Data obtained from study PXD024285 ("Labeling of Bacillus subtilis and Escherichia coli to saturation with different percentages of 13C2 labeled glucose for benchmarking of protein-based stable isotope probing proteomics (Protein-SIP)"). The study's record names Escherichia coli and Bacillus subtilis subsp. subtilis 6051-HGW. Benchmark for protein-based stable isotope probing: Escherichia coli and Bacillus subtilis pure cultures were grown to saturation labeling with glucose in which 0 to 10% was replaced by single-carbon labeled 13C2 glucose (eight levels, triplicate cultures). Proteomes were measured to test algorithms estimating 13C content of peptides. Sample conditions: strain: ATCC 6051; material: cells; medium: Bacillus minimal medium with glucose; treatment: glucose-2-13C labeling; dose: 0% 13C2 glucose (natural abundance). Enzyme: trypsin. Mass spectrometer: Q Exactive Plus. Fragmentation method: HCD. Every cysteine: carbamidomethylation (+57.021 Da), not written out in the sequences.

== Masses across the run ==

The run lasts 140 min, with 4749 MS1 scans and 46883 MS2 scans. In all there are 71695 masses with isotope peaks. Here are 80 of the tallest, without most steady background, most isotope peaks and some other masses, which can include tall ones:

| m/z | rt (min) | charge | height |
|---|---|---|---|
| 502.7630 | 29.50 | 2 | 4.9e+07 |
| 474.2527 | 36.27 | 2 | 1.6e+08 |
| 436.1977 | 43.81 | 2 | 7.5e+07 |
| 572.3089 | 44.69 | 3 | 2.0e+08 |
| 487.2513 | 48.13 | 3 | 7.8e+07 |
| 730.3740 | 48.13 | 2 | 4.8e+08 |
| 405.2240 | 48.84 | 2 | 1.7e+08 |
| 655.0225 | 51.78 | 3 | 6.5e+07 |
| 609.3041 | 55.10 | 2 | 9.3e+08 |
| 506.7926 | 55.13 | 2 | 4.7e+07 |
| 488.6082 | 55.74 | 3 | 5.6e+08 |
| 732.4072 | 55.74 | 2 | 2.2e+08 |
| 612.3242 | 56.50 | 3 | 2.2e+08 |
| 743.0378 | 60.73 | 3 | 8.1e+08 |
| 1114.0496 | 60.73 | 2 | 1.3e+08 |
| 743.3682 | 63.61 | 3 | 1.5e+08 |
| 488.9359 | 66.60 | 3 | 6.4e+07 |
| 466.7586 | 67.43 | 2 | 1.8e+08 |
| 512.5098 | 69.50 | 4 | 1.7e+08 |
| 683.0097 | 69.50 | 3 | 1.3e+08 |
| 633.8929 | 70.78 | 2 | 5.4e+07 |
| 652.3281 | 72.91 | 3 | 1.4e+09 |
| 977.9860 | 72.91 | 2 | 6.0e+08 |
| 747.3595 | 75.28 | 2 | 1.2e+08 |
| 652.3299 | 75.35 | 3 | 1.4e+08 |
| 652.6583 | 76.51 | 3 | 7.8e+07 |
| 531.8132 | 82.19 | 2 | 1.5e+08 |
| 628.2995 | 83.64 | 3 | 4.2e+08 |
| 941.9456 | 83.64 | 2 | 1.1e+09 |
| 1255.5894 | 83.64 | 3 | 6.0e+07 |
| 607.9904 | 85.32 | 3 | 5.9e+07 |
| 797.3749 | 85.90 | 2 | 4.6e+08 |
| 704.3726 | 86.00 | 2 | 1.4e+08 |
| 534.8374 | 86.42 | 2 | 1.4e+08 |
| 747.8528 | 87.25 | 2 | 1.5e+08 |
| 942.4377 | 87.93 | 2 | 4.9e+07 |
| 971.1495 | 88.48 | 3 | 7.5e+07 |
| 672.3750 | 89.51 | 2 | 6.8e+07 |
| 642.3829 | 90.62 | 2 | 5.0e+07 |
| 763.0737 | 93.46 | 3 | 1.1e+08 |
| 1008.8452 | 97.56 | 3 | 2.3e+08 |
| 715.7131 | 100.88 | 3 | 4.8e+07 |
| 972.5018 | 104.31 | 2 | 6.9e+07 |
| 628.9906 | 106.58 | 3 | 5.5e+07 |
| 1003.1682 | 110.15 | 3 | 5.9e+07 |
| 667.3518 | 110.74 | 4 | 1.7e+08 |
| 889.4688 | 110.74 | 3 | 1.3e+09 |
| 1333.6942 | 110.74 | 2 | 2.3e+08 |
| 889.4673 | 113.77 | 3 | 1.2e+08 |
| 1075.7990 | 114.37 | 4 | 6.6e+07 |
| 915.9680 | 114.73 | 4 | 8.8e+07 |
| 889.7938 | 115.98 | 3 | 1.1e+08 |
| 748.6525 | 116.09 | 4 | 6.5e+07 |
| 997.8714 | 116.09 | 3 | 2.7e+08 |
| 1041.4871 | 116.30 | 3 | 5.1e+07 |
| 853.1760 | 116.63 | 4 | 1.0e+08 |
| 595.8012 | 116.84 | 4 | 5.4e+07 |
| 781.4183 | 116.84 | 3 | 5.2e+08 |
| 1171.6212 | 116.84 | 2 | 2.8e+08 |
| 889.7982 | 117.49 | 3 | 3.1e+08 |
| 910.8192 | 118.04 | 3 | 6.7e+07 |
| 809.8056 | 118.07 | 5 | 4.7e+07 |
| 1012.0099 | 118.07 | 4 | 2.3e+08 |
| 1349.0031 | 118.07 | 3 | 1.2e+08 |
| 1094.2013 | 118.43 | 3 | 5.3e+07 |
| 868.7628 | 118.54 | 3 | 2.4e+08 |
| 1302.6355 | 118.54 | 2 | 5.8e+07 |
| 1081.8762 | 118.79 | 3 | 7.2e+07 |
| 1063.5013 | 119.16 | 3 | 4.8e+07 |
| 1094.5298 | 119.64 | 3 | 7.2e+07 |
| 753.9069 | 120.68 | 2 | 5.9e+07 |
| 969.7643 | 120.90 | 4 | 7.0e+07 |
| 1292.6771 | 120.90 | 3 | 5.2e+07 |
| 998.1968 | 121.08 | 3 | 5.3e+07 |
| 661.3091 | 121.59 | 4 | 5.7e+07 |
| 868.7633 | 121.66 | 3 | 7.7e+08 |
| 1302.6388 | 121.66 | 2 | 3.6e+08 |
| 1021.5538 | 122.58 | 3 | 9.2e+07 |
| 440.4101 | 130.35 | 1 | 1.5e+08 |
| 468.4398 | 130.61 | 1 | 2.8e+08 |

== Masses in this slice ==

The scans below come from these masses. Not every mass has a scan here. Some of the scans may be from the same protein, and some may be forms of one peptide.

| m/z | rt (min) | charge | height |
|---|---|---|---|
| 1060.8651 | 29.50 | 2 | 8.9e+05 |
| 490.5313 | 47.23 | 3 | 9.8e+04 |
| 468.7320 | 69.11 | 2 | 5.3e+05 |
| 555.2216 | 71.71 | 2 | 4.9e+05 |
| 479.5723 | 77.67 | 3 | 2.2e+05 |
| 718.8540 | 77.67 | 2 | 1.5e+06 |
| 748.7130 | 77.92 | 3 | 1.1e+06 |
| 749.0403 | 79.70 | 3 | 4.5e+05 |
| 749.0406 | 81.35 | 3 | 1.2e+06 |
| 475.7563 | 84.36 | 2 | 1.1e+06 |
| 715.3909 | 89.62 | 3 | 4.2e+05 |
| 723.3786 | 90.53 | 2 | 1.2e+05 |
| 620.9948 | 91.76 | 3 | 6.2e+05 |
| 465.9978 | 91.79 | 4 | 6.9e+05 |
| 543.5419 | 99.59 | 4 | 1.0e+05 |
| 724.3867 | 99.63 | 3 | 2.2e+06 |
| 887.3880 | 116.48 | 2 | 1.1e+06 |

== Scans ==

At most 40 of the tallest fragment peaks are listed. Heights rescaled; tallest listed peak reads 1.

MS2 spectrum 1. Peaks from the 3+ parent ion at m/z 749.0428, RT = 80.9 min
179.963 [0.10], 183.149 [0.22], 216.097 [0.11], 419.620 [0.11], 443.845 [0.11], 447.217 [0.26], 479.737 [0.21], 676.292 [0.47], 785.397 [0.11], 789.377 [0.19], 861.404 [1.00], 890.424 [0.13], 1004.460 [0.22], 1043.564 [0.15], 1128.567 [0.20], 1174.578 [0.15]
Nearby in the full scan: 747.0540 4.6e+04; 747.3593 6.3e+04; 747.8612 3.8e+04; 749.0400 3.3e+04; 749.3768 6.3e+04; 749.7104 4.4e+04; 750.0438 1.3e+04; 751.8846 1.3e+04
Peptide call: AIRDEFEPIGLNTLNN[Deamidated]NGEK (prob. 0.45); alternatively AIRDEFEPIGLNTLNNN[Deamidated]GEK (prob. 0.35); alternatively AIRDEFEPIGLNTLN[Deamidated]NNGEK (prob. 0.10)
Protein: Protein hit (hit, O07513)
Peak annotations for the leading candidate: 447.22 -> y4, 676.29 -> y6, 789.38 -> y7, 890.42 -> y8, 1004.46 -> y9, 1174.58 -> y11, 861.40 -> b7, 479.74 -> b8^2, 1128.57 -> b10, 216.10 -> NT internal

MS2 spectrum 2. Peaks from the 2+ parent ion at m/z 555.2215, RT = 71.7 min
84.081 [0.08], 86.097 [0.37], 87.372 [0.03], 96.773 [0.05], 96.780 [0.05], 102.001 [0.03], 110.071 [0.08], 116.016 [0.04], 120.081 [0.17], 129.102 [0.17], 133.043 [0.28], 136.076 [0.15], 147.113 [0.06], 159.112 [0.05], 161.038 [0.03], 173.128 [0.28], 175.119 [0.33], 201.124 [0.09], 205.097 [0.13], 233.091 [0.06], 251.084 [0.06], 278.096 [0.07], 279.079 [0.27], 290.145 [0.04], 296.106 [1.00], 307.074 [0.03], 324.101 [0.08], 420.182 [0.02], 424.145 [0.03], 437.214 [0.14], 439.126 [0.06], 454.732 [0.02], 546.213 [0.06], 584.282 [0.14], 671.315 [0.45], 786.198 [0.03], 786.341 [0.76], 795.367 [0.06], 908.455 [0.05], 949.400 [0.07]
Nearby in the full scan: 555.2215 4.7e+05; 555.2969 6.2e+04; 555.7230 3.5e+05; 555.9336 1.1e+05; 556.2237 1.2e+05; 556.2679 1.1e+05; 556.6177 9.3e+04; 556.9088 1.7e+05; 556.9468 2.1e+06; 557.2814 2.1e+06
Peptide call: CYDSFFDR (prob. 0.99)
Protein: Immunity protein YokJ (yokJ, O31997)
Peak annotations: 175.12 -> y1, 290.15 -> y2, 437.21 -> y3, 584.28 -> y4, 671.32 -> y5, 786.34 -> y6, 949.40 -> y7, 324.10 -> b2, 439.13 -> b3, 133.04 -> a1, 296.11 -> a2, 546.21 -> precursor-H2O^2, 120.08 -> F immonium, 136.08 -> Y immonium

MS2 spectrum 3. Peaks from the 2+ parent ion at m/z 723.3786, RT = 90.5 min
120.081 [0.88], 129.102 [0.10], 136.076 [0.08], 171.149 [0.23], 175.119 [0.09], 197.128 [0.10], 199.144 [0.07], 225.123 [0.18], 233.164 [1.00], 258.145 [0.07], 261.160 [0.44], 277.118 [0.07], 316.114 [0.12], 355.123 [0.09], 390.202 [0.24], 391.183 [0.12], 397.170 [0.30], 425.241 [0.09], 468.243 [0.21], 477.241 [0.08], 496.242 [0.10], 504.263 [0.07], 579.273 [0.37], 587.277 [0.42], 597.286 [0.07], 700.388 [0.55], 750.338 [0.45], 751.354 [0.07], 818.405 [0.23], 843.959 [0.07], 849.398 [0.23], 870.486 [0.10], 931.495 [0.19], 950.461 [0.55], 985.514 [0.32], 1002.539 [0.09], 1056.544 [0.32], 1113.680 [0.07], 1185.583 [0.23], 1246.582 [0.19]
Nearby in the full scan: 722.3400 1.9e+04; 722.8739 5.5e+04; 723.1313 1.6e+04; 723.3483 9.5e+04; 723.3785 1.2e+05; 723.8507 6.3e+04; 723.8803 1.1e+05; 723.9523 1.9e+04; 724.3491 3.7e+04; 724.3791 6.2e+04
Peptide call: LFEADGLPVIDEK (prob. 0.99)
Protein: Immunity protein YokJ (yokJ, O31997)
Peak annotations: 391.18 -> y3, 504.26 -> y4, 700.39 -> y6, 870.49 -> y8, 985.51 -> y9, 1056.54 -> y10, 1185.58 -> y11, 261.16 -> b2, 390.20 -> b3, 129.10 -> y1-H2O, 258.15 -> y2-H2O, 233.16 -> a2, 197.13 -> PV internal, 277.12 -> FE internal, 316.11 -> EAD internal, 120.08 -> F immonium

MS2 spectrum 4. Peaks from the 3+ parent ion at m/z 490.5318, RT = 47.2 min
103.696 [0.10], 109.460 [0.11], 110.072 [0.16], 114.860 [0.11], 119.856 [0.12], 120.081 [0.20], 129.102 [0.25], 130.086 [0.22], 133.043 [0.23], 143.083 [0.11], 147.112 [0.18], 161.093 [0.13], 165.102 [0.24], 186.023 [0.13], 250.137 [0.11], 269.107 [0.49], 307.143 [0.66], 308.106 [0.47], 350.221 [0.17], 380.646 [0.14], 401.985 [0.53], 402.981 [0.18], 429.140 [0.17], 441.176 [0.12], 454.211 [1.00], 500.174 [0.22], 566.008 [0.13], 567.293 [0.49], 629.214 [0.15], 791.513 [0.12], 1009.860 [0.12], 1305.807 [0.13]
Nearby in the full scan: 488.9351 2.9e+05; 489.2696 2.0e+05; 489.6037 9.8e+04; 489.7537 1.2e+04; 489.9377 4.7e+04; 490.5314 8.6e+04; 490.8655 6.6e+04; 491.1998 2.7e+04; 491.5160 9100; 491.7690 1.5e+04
Peptide call: MHCAENCIFCK (prob. 0.99)
Protein: Protein hit (hit, O07513)
Peak annotations: 147.11 -> y1, 307.14 -> y2, 454.21 -> y3, 567.29 -> y4, 269.11 -> b2, 429.14 -> b3, 500.17 -> b4, 629.21 -> b5, 129.10 -> y1-H2O, 130.09 -> y1-NH3, 308.11 -> FC internal, 110.07 -> H immonium, 120.08 -> F immonium, 133.04 -> C(cam) immonium

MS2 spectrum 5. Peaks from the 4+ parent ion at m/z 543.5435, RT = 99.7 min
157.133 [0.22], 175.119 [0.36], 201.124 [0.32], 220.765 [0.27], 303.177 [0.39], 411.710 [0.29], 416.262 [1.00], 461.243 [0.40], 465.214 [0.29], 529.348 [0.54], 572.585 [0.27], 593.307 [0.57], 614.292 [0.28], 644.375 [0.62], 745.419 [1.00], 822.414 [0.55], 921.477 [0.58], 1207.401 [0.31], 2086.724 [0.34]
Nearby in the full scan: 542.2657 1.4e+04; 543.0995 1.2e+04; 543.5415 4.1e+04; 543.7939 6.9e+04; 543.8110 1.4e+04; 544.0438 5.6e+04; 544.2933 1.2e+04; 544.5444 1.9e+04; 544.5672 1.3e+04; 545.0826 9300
Peptide call: HGIVGETQVIASSFTDLIQR (prob. 0.90)
Protein: Immunity protein YokJ (yokJ, O31997)
Peak annotations: 175.12 -> y1, 303.18 -> y2, 416.26 -> y3, 529.35 -> y4, 644.38 -> y5, 745.42 -> y6, 593.31 -> b6, 822.41 -> b8, 411.71 -> b8^2, 921.48 -> b9, 461.24 -> b9^2

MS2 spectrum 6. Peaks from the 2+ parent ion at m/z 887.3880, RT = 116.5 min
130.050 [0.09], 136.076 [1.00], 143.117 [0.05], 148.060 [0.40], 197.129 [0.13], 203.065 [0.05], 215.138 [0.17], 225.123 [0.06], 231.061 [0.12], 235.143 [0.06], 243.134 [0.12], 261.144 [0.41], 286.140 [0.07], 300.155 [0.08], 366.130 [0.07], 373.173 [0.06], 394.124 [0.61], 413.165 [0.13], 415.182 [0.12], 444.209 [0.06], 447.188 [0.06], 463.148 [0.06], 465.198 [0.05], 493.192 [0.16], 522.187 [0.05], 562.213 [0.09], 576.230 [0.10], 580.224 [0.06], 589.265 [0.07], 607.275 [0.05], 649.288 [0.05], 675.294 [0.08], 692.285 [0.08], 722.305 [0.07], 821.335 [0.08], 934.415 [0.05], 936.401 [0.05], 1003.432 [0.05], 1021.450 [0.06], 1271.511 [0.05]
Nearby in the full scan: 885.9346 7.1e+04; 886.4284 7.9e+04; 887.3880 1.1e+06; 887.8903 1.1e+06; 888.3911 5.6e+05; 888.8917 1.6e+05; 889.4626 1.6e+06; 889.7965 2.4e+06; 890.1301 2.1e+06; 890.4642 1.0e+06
Peptide call: DDYVSLGDAYDGIEIE (prob. 0.99)
Protein: Immunity protein YokJ (yokJ, O31997)
Peak annotations: 148.06 -> y1, 261.14 -> y2, 231.06 -> b2, 394.12 -> b3, 493.19 -> b4, 580.22 -> b5, 936.40 -> b9, 1271.51 -> b12, 130.05 -> y1-H2O, 243.13 -> y2-H2O, 562.21 -> b5-H2O, 675.29 -> b6-H2O, 203.07 -> a2, 366.13 -> a3, 465.20 -> a4, 286.14 -> LGD internal, 300.16 -> GIE internal, 373.17 -> SLGD internal, 415.18 -> DGIE internal, 136.08 -> Y immonium

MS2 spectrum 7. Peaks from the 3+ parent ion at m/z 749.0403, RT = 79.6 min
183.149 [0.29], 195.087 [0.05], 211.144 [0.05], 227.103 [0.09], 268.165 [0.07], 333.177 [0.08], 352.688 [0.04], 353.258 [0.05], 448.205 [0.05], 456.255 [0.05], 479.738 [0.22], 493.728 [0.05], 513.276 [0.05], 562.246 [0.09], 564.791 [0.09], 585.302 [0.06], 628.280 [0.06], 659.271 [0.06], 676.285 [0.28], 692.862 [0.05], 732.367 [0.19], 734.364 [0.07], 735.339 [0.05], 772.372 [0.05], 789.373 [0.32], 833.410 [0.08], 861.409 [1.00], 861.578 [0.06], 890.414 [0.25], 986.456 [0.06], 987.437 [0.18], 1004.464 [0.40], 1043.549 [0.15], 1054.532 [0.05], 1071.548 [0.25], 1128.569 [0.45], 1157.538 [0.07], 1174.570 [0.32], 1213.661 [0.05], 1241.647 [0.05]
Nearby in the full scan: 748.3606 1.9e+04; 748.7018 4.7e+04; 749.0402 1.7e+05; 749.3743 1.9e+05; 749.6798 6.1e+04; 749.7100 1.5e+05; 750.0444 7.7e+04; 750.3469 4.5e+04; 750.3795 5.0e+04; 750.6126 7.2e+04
Peptide call: AIRDEFEPIGLNTLNNN[Deamidated]GEK (prob. 0.98)
Protein: Protein hit (hit, O07513)
Peak annotations: 333.18 -> y3, 448.21 -> y4, 562.25 -> y5, 676.29 -> y6, 789.37 -> y7, 890.41 -> y8, 1004.46 -> y9, 1174.57 -> y11, 692.86 -> y13^2, 456.26 -> b4, 585.30 -> b5, 732.37 -> b6, 861.41 -> b7, 479.74 -> b8^2, 1071.55 -> b9, 1128.57 -> b10, 564.79 -> b10^2, 1241.65 -> b11, 659.27 -> y6-NH3, 986.46 -> y9-H2O, 987.44 -> y9-NH3, 493.73 -> y9-H2O^2, 1157.54 -> y11-NH3, 1054.53 -> b9-NH3, 833.41 -> a7, 1043.55 -> a9, 1213.66 -> a11, 183.15 -> PI-CO internal, 211.14 -> PI internal, 227.10 -> EP internal, 268.17 -> PIG internal

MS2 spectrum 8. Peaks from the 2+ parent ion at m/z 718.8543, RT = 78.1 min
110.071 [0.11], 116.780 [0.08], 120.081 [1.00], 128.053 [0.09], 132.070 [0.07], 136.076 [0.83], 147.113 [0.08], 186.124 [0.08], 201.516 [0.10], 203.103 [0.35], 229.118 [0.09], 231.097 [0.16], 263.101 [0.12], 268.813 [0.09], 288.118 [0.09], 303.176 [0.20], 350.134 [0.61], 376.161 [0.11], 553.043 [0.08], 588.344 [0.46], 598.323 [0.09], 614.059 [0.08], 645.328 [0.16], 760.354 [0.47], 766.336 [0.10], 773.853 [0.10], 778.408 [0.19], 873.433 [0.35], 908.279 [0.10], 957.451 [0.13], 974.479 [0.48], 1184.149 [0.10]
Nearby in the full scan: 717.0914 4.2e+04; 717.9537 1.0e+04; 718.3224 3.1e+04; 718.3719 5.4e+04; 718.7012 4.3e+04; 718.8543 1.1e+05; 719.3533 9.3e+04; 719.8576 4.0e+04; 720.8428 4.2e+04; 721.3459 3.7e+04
Peptide call: GEYLTIDLNDQR (prob. 0.99)
Protein: Immunity protein YokJ (yokJ, O31997)
Peak annotations: 303.18 -> y2, 645.33 -> y5, 760.35 -> y6, 873.43 -> y7, 974.48 -> y8, 350.13 -> b3, 957.45 -> y8-NH3, 229.12 -> ID internal, 136.08 -> Y immonium

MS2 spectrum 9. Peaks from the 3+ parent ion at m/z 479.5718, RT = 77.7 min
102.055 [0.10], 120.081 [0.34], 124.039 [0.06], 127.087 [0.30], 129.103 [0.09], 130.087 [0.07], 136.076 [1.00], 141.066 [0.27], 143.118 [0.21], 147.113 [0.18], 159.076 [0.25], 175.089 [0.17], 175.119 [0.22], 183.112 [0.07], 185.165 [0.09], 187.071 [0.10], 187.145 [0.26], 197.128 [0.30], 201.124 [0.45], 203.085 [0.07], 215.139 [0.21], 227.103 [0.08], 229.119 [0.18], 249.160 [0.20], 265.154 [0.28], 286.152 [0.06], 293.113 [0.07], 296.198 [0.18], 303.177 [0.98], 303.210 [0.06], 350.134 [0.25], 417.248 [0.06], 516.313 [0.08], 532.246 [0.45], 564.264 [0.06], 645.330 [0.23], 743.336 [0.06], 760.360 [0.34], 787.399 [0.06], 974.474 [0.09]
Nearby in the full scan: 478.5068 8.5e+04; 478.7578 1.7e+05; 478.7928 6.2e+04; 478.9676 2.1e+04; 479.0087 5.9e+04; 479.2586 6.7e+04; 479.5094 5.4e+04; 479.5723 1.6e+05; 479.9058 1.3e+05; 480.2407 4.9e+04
Same neutral mass as scan 8, in a different charge state and at about the same time. Recurring here: that scan's b3, y2, y5 and y6.
Peptide call: GEYLTIDLNDQR (prob. 0.99)
Protein: Immunity protein YokJ (yokJ, O31997)
Peak annotations: 175.12 -> y1, 303.18 -> y2, 532.25 -> y4, 645.33 -> y5, 760.36 -> y6, 187.07 -> b2, 350.13 -> b3, 564.26 -> b5, 286.15 -> y2-NH3, 743.34 -> y6-NH3, 159.08 -> a2, 187.15 -> LT-CO internal, 197.13 -> LT-H2O internal, 201.12 -> ID-CO internal, 215.14 -> LT internal, 229.12 -> ID internal, 293.11 -> EY internal, 102.06 -> E immonium, 136.08 -> Y immonium

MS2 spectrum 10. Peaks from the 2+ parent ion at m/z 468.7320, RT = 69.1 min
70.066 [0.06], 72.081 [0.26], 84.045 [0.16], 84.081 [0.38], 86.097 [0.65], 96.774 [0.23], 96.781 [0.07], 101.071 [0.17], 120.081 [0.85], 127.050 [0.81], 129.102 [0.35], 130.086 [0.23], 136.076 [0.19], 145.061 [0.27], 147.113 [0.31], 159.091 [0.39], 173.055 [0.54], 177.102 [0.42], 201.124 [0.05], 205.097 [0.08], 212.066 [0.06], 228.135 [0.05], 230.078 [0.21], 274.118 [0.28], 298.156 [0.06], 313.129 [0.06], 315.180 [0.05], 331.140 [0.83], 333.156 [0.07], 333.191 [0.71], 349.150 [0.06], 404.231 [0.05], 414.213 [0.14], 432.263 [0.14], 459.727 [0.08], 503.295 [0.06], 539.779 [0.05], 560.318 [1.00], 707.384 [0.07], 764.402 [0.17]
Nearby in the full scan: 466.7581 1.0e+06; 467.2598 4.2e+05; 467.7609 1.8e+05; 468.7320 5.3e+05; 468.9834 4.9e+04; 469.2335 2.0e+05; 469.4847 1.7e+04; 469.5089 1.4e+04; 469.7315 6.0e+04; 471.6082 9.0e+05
Peptide call: GDGFGAVWK (prob. 0.99)
Protein: Protein hit (hit, O07513)
Peak annotations: 147.11 -> y1, 333.19 -> y2, 432.26 -> y3, 503.30 -> y4, 560.32 -> y5, 707.38 -> y6, 764.40 -> y7, 173.06 -> b2, 230.08 -> b3, 129.10 -> y1-H2O, 130.09 -> y1-NH3, 315.18 -> y2-H2O, 212.07 -> b3-H2O, 145.06 -> a2, 459.73 -> precursor-H2O^2, 177.10 -> GF-CO internal, 205.10 -> GF internal, 228.14 -> GAV internal, 333.16 -> GFGA internal, 414.21 -> GAVW internal, 72.08 -> V immonium, 84.08 -> K-NH3 immonium, 120.08 -> F immonium, 159.09 -> W immonium

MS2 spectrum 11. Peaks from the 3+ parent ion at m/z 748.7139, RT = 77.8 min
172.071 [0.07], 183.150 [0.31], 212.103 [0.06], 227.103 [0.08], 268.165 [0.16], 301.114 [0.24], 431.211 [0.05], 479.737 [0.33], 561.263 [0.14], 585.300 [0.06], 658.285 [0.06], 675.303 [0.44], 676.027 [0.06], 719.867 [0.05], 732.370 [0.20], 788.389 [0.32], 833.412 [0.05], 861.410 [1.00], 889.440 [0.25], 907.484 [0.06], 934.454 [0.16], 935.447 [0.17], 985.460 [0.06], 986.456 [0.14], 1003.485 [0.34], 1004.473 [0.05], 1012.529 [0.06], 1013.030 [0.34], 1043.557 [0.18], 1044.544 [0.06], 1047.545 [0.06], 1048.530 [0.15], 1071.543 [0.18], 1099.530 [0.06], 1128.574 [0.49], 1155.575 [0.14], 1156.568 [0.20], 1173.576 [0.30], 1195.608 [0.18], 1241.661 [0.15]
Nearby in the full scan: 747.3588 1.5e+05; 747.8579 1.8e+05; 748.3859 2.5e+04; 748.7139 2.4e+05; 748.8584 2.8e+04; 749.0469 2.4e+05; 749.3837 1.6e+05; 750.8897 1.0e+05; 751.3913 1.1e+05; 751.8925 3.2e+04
Relative to scan 7, this peptide measures about 0.98 Da lighter. The peaks in common include scan 7's b5, b6, b7, b8^2, b9, b10 and b11. Moved by the same mass: that scan's y5 to 561.26, y6 to 675.30, y7 to 788.39, y8 to 889.44, y9 to 1003.49.
Peptide call: AIRDEFEPIGLNTLNNNGEK (prob. 0.99)
Protein: Protein hit (hit, O07513)
Peak annotations: 561.26 -> y5, 675.30 -> y6, 788.39 -> y7, 889.44 -> y8, 1003.49 -> y9, 1173.58 -> y11, 585.30 -> b5, 732.37 -> b6, 861.41 -> b7, 431.21 -> b7^2, 479.74 -> b8^2, 1071.54 -> b9, 1128.57 -> b10, 1241.66 -> b11, 658.29 -> y6-NH3, 985.46 -> y9-H2O, 986.46 -> y9-NH3, 1099.53 -> y10-NH3, 1155.58 -> y11-H2O, 1156.57 -> y11-NH3, 719.87 -> b13-H2O^2, 833.41 -> a7, 1043.56 -> a9, 172.07 -> NG internal, 227.10 -> EP internal, 268.17 -> PIG internal, 301.11 -> NGE internal

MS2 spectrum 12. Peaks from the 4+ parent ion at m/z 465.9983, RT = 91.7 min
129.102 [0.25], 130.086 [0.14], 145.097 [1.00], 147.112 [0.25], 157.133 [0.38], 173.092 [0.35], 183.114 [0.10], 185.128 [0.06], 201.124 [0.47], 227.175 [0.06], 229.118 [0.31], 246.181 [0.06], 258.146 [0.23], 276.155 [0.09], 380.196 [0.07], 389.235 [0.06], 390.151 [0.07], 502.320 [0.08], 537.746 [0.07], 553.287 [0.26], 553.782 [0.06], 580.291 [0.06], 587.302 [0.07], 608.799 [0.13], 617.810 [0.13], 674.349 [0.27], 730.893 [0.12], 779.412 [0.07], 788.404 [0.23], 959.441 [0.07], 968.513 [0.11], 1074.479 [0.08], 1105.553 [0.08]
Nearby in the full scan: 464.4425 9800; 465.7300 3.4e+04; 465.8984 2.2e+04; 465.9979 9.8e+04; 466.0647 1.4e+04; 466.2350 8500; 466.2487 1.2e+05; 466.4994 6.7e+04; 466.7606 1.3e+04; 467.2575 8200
Peptide call: TALDIIEHAEEHLIEK (prob. 0.99)
Protein: HTH-type transcriptional repressor OpcR (opcR, O34709)
Peak annotations: 147.11 -> y1, 276.16 -> y2, 389.24 -> y3, 502.32 -> y4, 968.51 -> y8, 1105.55 -> y9, 553.29 -> y9^2, 617.81 -> y10^2, 674.35 -> y11^2, 730.89 -> y12^2, 788.40 -> y13^2, 587.30 -> y15^3, 173.09 -> b2, 129.10 -> y1-H2O, 130.09 -> y1-NH3, 258.15 -> y2-H2O, 608.80 -> y10-H2O^2, 779.41 -> y13-H2O^2, 145.10 -> a2, 157.13 -> AL-CO internal, 185.13 -> AL internal, 201.12 -> LD-CO internal, 227.18 -> II internal, 229.12 -> LD internal, 380.20 -> IEH internal

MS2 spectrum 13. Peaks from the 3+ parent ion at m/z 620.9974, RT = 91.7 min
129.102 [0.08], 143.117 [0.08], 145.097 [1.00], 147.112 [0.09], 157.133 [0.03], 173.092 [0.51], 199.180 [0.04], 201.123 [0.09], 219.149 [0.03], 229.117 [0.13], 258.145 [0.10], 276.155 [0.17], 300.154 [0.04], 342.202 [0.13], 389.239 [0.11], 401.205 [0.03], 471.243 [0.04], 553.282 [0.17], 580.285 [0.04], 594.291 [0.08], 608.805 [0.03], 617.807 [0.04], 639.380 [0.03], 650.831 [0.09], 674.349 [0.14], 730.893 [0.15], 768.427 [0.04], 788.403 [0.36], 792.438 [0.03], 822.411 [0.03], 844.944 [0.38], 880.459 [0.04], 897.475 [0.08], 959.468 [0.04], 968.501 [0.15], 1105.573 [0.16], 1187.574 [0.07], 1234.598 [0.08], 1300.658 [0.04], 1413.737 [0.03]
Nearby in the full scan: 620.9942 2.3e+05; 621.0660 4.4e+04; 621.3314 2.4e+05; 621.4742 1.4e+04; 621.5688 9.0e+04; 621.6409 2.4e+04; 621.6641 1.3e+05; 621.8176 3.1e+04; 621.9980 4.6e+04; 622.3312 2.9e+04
The same neutral mass as scan 12, at another charge and at about the same time. Recurring here: that scan's y3, y8, y9, y9^2, y10^2, y11^2, y12^2 and y13^2.
Peptide call: TALDIIEHAEEHLIEK (prob. 0.99)
Protein: HTH-type transcriptional repressor OpcR (opcR, O34709)
Peak annotations: 147.11 -> y1, 276.16 -> y2, 389.24 -> y3, 639.38 -> y5, 768.43 -> y6, 897.48 -> y7, 968.50 -> y8, 1105.57 -> y9, 553.28 -> y9^2, 1234.60 -> y10, 617.81 -> y10^2, 674.35 -> y11^2, 730.89 -> y12^2, 788.40 -> y13^2, 844.94 -> y14^2, 880.46 -> y15^2, 173.09 -> b2, 401.21 -> b4, 129.10 -> y1-H2O, 258.15 -> y2-H2O, 608.81 -> y10-H2O^2, 145.10 -> a2, 201.12 -> LD-CO internal, 229.12 -> LD internal, 300.15 -> ALD internal, 342.20 -> LDI internal, 471.24 -> DIIE internal

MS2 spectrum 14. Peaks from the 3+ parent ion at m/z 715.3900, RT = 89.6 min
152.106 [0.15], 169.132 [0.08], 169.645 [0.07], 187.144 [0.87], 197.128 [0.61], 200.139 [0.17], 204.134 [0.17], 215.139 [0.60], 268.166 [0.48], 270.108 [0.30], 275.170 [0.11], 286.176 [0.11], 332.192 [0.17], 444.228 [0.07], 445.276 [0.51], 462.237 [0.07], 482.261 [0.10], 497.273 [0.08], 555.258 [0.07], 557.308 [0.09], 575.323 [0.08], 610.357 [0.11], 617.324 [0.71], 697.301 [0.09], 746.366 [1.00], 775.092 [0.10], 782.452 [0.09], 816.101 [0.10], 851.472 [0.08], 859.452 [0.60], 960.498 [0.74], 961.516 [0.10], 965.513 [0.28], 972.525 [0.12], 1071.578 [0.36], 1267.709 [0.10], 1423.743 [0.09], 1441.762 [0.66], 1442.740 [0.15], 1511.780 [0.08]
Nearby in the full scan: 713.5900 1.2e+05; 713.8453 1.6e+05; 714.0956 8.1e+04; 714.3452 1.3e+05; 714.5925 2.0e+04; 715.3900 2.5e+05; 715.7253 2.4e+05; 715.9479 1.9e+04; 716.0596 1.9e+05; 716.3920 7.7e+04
Peptide call: LTAAFAKPGDVLTLEGDLGAGK (prob. 0.99)
Protein: tRNA threonylcarbamoyladenosine biosynthesis protein TsaE (tsaE, O05515)
Peak annotations: 204.13 -> y2, 275.17 -> y3, 332.19 -> y4, 445.28 -> y5, 617.32 -> y7, 746.37 -> y8, 859.45 -> y9, 960.50 -> y10, 1441.76 -> y15, 965.51 -> y20^2, 215.14 -> b2, 286.18 -> b3, 575.32 -> b6, 972.53 -> b10, 1071.58 -> b11, 1423.74 -> y15-H2O, 197.13 -> b2-H2O, 268.17 -> b3-H2O, 557.31 -> b6-H2O, 782.45 -> b8-H2O, 1267.71 -> b13-H2O, 187.14 -> a2, 200.14 -> AK internal, 270.11 -> PGD internal, 482.26 -> PGDVL internal

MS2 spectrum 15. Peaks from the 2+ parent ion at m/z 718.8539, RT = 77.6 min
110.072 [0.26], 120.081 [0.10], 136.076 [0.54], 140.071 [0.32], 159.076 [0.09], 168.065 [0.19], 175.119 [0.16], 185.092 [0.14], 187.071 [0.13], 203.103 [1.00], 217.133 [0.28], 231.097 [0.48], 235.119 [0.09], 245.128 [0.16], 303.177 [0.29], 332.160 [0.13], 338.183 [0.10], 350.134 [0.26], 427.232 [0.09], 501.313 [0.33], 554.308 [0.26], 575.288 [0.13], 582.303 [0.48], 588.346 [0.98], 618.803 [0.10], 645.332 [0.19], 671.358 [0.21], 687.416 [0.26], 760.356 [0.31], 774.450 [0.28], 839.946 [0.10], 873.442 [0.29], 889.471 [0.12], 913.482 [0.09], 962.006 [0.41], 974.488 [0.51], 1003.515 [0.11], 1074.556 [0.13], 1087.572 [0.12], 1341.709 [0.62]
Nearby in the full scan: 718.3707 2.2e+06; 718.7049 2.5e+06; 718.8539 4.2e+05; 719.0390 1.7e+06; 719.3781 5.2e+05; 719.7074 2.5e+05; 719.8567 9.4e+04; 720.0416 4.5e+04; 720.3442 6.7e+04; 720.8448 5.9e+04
The same neutral mass as scan 9, at another charge and at about the same time. Recurring here: that scan's b2, b3, y1, y2, y5 and y6.
Peptide call: GEYLTIDLNDQR (prob. 0.99)
Protein: Immunity protein YokJ (yokJ, O31997)
Peak annotations: 175.12 -> y1, 303.18 -> y2, 645.33 -> y5, 760.36 -> y6, 873.44 -> y7, 974.49 -> y8, 1087.57 -> y9, 187.07 -> b2, 350.13 -> b3, 159.08 -> a2, 136.08 -> Y immonium
Likely interfering peptide: TEPFSLHPGLANDSVSGGVIR/3 at m/z 718.37, with 231.10 -> b2, 501.31 -> y5, 588.35 -> y6, 687.42 -> y7, 774.45 -> y8, 889.47 -> y9, 1003.52 -> y10, 1074.56 -> y11, 1341.71 -> y14

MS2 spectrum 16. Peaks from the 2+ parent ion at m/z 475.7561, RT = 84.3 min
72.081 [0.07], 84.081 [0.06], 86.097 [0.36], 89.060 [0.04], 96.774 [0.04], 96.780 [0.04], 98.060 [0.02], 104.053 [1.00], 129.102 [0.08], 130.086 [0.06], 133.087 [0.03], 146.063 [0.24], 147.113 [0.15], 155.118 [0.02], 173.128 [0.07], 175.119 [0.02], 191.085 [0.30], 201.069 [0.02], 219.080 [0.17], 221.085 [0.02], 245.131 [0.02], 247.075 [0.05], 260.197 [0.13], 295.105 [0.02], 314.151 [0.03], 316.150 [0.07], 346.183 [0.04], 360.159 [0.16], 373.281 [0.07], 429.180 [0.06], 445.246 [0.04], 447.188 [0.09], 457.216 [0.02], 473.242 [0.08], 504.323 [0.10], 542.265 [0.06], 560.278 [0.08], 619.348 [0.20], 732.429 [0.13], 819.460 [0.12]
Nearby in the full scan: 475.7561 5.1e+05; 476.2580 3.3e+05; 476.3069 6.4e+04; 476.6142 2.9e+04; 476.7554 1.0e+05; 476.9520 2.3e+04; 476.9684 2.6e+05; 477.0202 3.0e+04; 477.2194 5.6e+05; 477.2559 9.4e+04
Peptide call: MSIDMLIK (prob. 0.99)
Protein: Immunity protein YokJ (yokJ, O31997)
Peak annotations: 147.11 -> y1, 260.20 -> y2, 373.28 -> y3, 504.32 -> y4, 619.35 -> y5, 732.43 -> y6, 819.46 -> y7, 219.08 -> b2, 447.19 -> b4, 129.10 -> y1-H2O, 130.09 -> y1-NH3, 201.07 -> b2-H2O, 314.15 -> b3-H2O, 429.18 -> b4-H2O, 191.09 -> a2, 245.13 -> ML internal, 247.08 -> DM internal, 316.15 -> SID internal, 360.16 -> IDM internal, 473.24 -> IDML internal, 84.08 -> K-NH3 immonium, 86.10 -> L/I immonium, 104.05 -> M immonium

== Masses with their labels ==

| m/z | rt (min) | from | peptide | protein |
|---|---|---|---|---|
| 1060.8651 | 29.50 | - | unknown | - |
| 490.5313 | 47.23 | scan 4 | MHCAENCIFCK | hit |
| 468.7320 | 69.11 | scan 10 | GDGFGAVWK | hit |
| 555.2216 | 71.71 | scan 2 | CYDSFFDR | yokJ |
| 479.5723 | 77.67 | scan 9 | GEYLTIDLNDQR | yokJ |
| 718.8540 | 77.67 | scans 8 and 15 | GEYLTIDLNDQR | yokJ |
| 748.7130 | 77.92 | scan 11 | AIRDEFEPIGLNTLNNNGEK | hit |
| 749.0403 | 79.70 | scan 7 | AIRDEFEPIGLNTLNNN[Deamidated]GEK | hit |
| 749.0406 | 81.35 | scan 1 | AIRDEFEPIGLNTLNN[Deamidated]NGEK (site uncertain) | hit |
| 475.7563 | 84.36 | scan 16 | MSIDMLIK | yokJ |
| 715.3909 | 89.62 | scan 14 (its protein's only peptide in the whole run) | LTAAFAKPGDVLTLEGDLGAGK | tsaE (rests on one peptide) |
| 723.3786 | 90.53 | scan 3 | LFEADGLPVIDEK | yokJ |
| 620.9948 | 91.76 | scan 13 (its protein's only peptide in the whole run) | TALDIIEHAEEHLIEK | opcR (rests on one peptide) |
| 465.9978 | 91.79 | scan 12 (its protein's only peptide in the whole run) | TALDIIEHAEEHLIEK | opcR (rests on one peptide) |
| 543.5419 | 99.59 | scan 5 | HGIVGETQVIASSFTDLIQR | yokJ |
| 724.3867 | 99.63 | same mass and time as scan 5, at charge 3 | HGIVGETQVIASSFTDLIQR | yokJ |
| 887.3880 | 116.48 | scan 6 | DDYVSLGDAYDGIEIE | yokJ |

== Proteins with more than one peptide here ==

- Scans 1, 4, 7, 10 and 11: 3 peptides of Protein hit (hit, O07513). These scans cover residues 1-11, 74-93 and 112-120 of its 145 residues.
- Scans 2, 3, 5, 6, 8, 9, 15 and 16: 6 peptides of Immunity protein YokJ (yokJ, O31997). These scans cover residues 1-8, 18-30, 94-105, 109-136 and 150-165 of its 165 residues.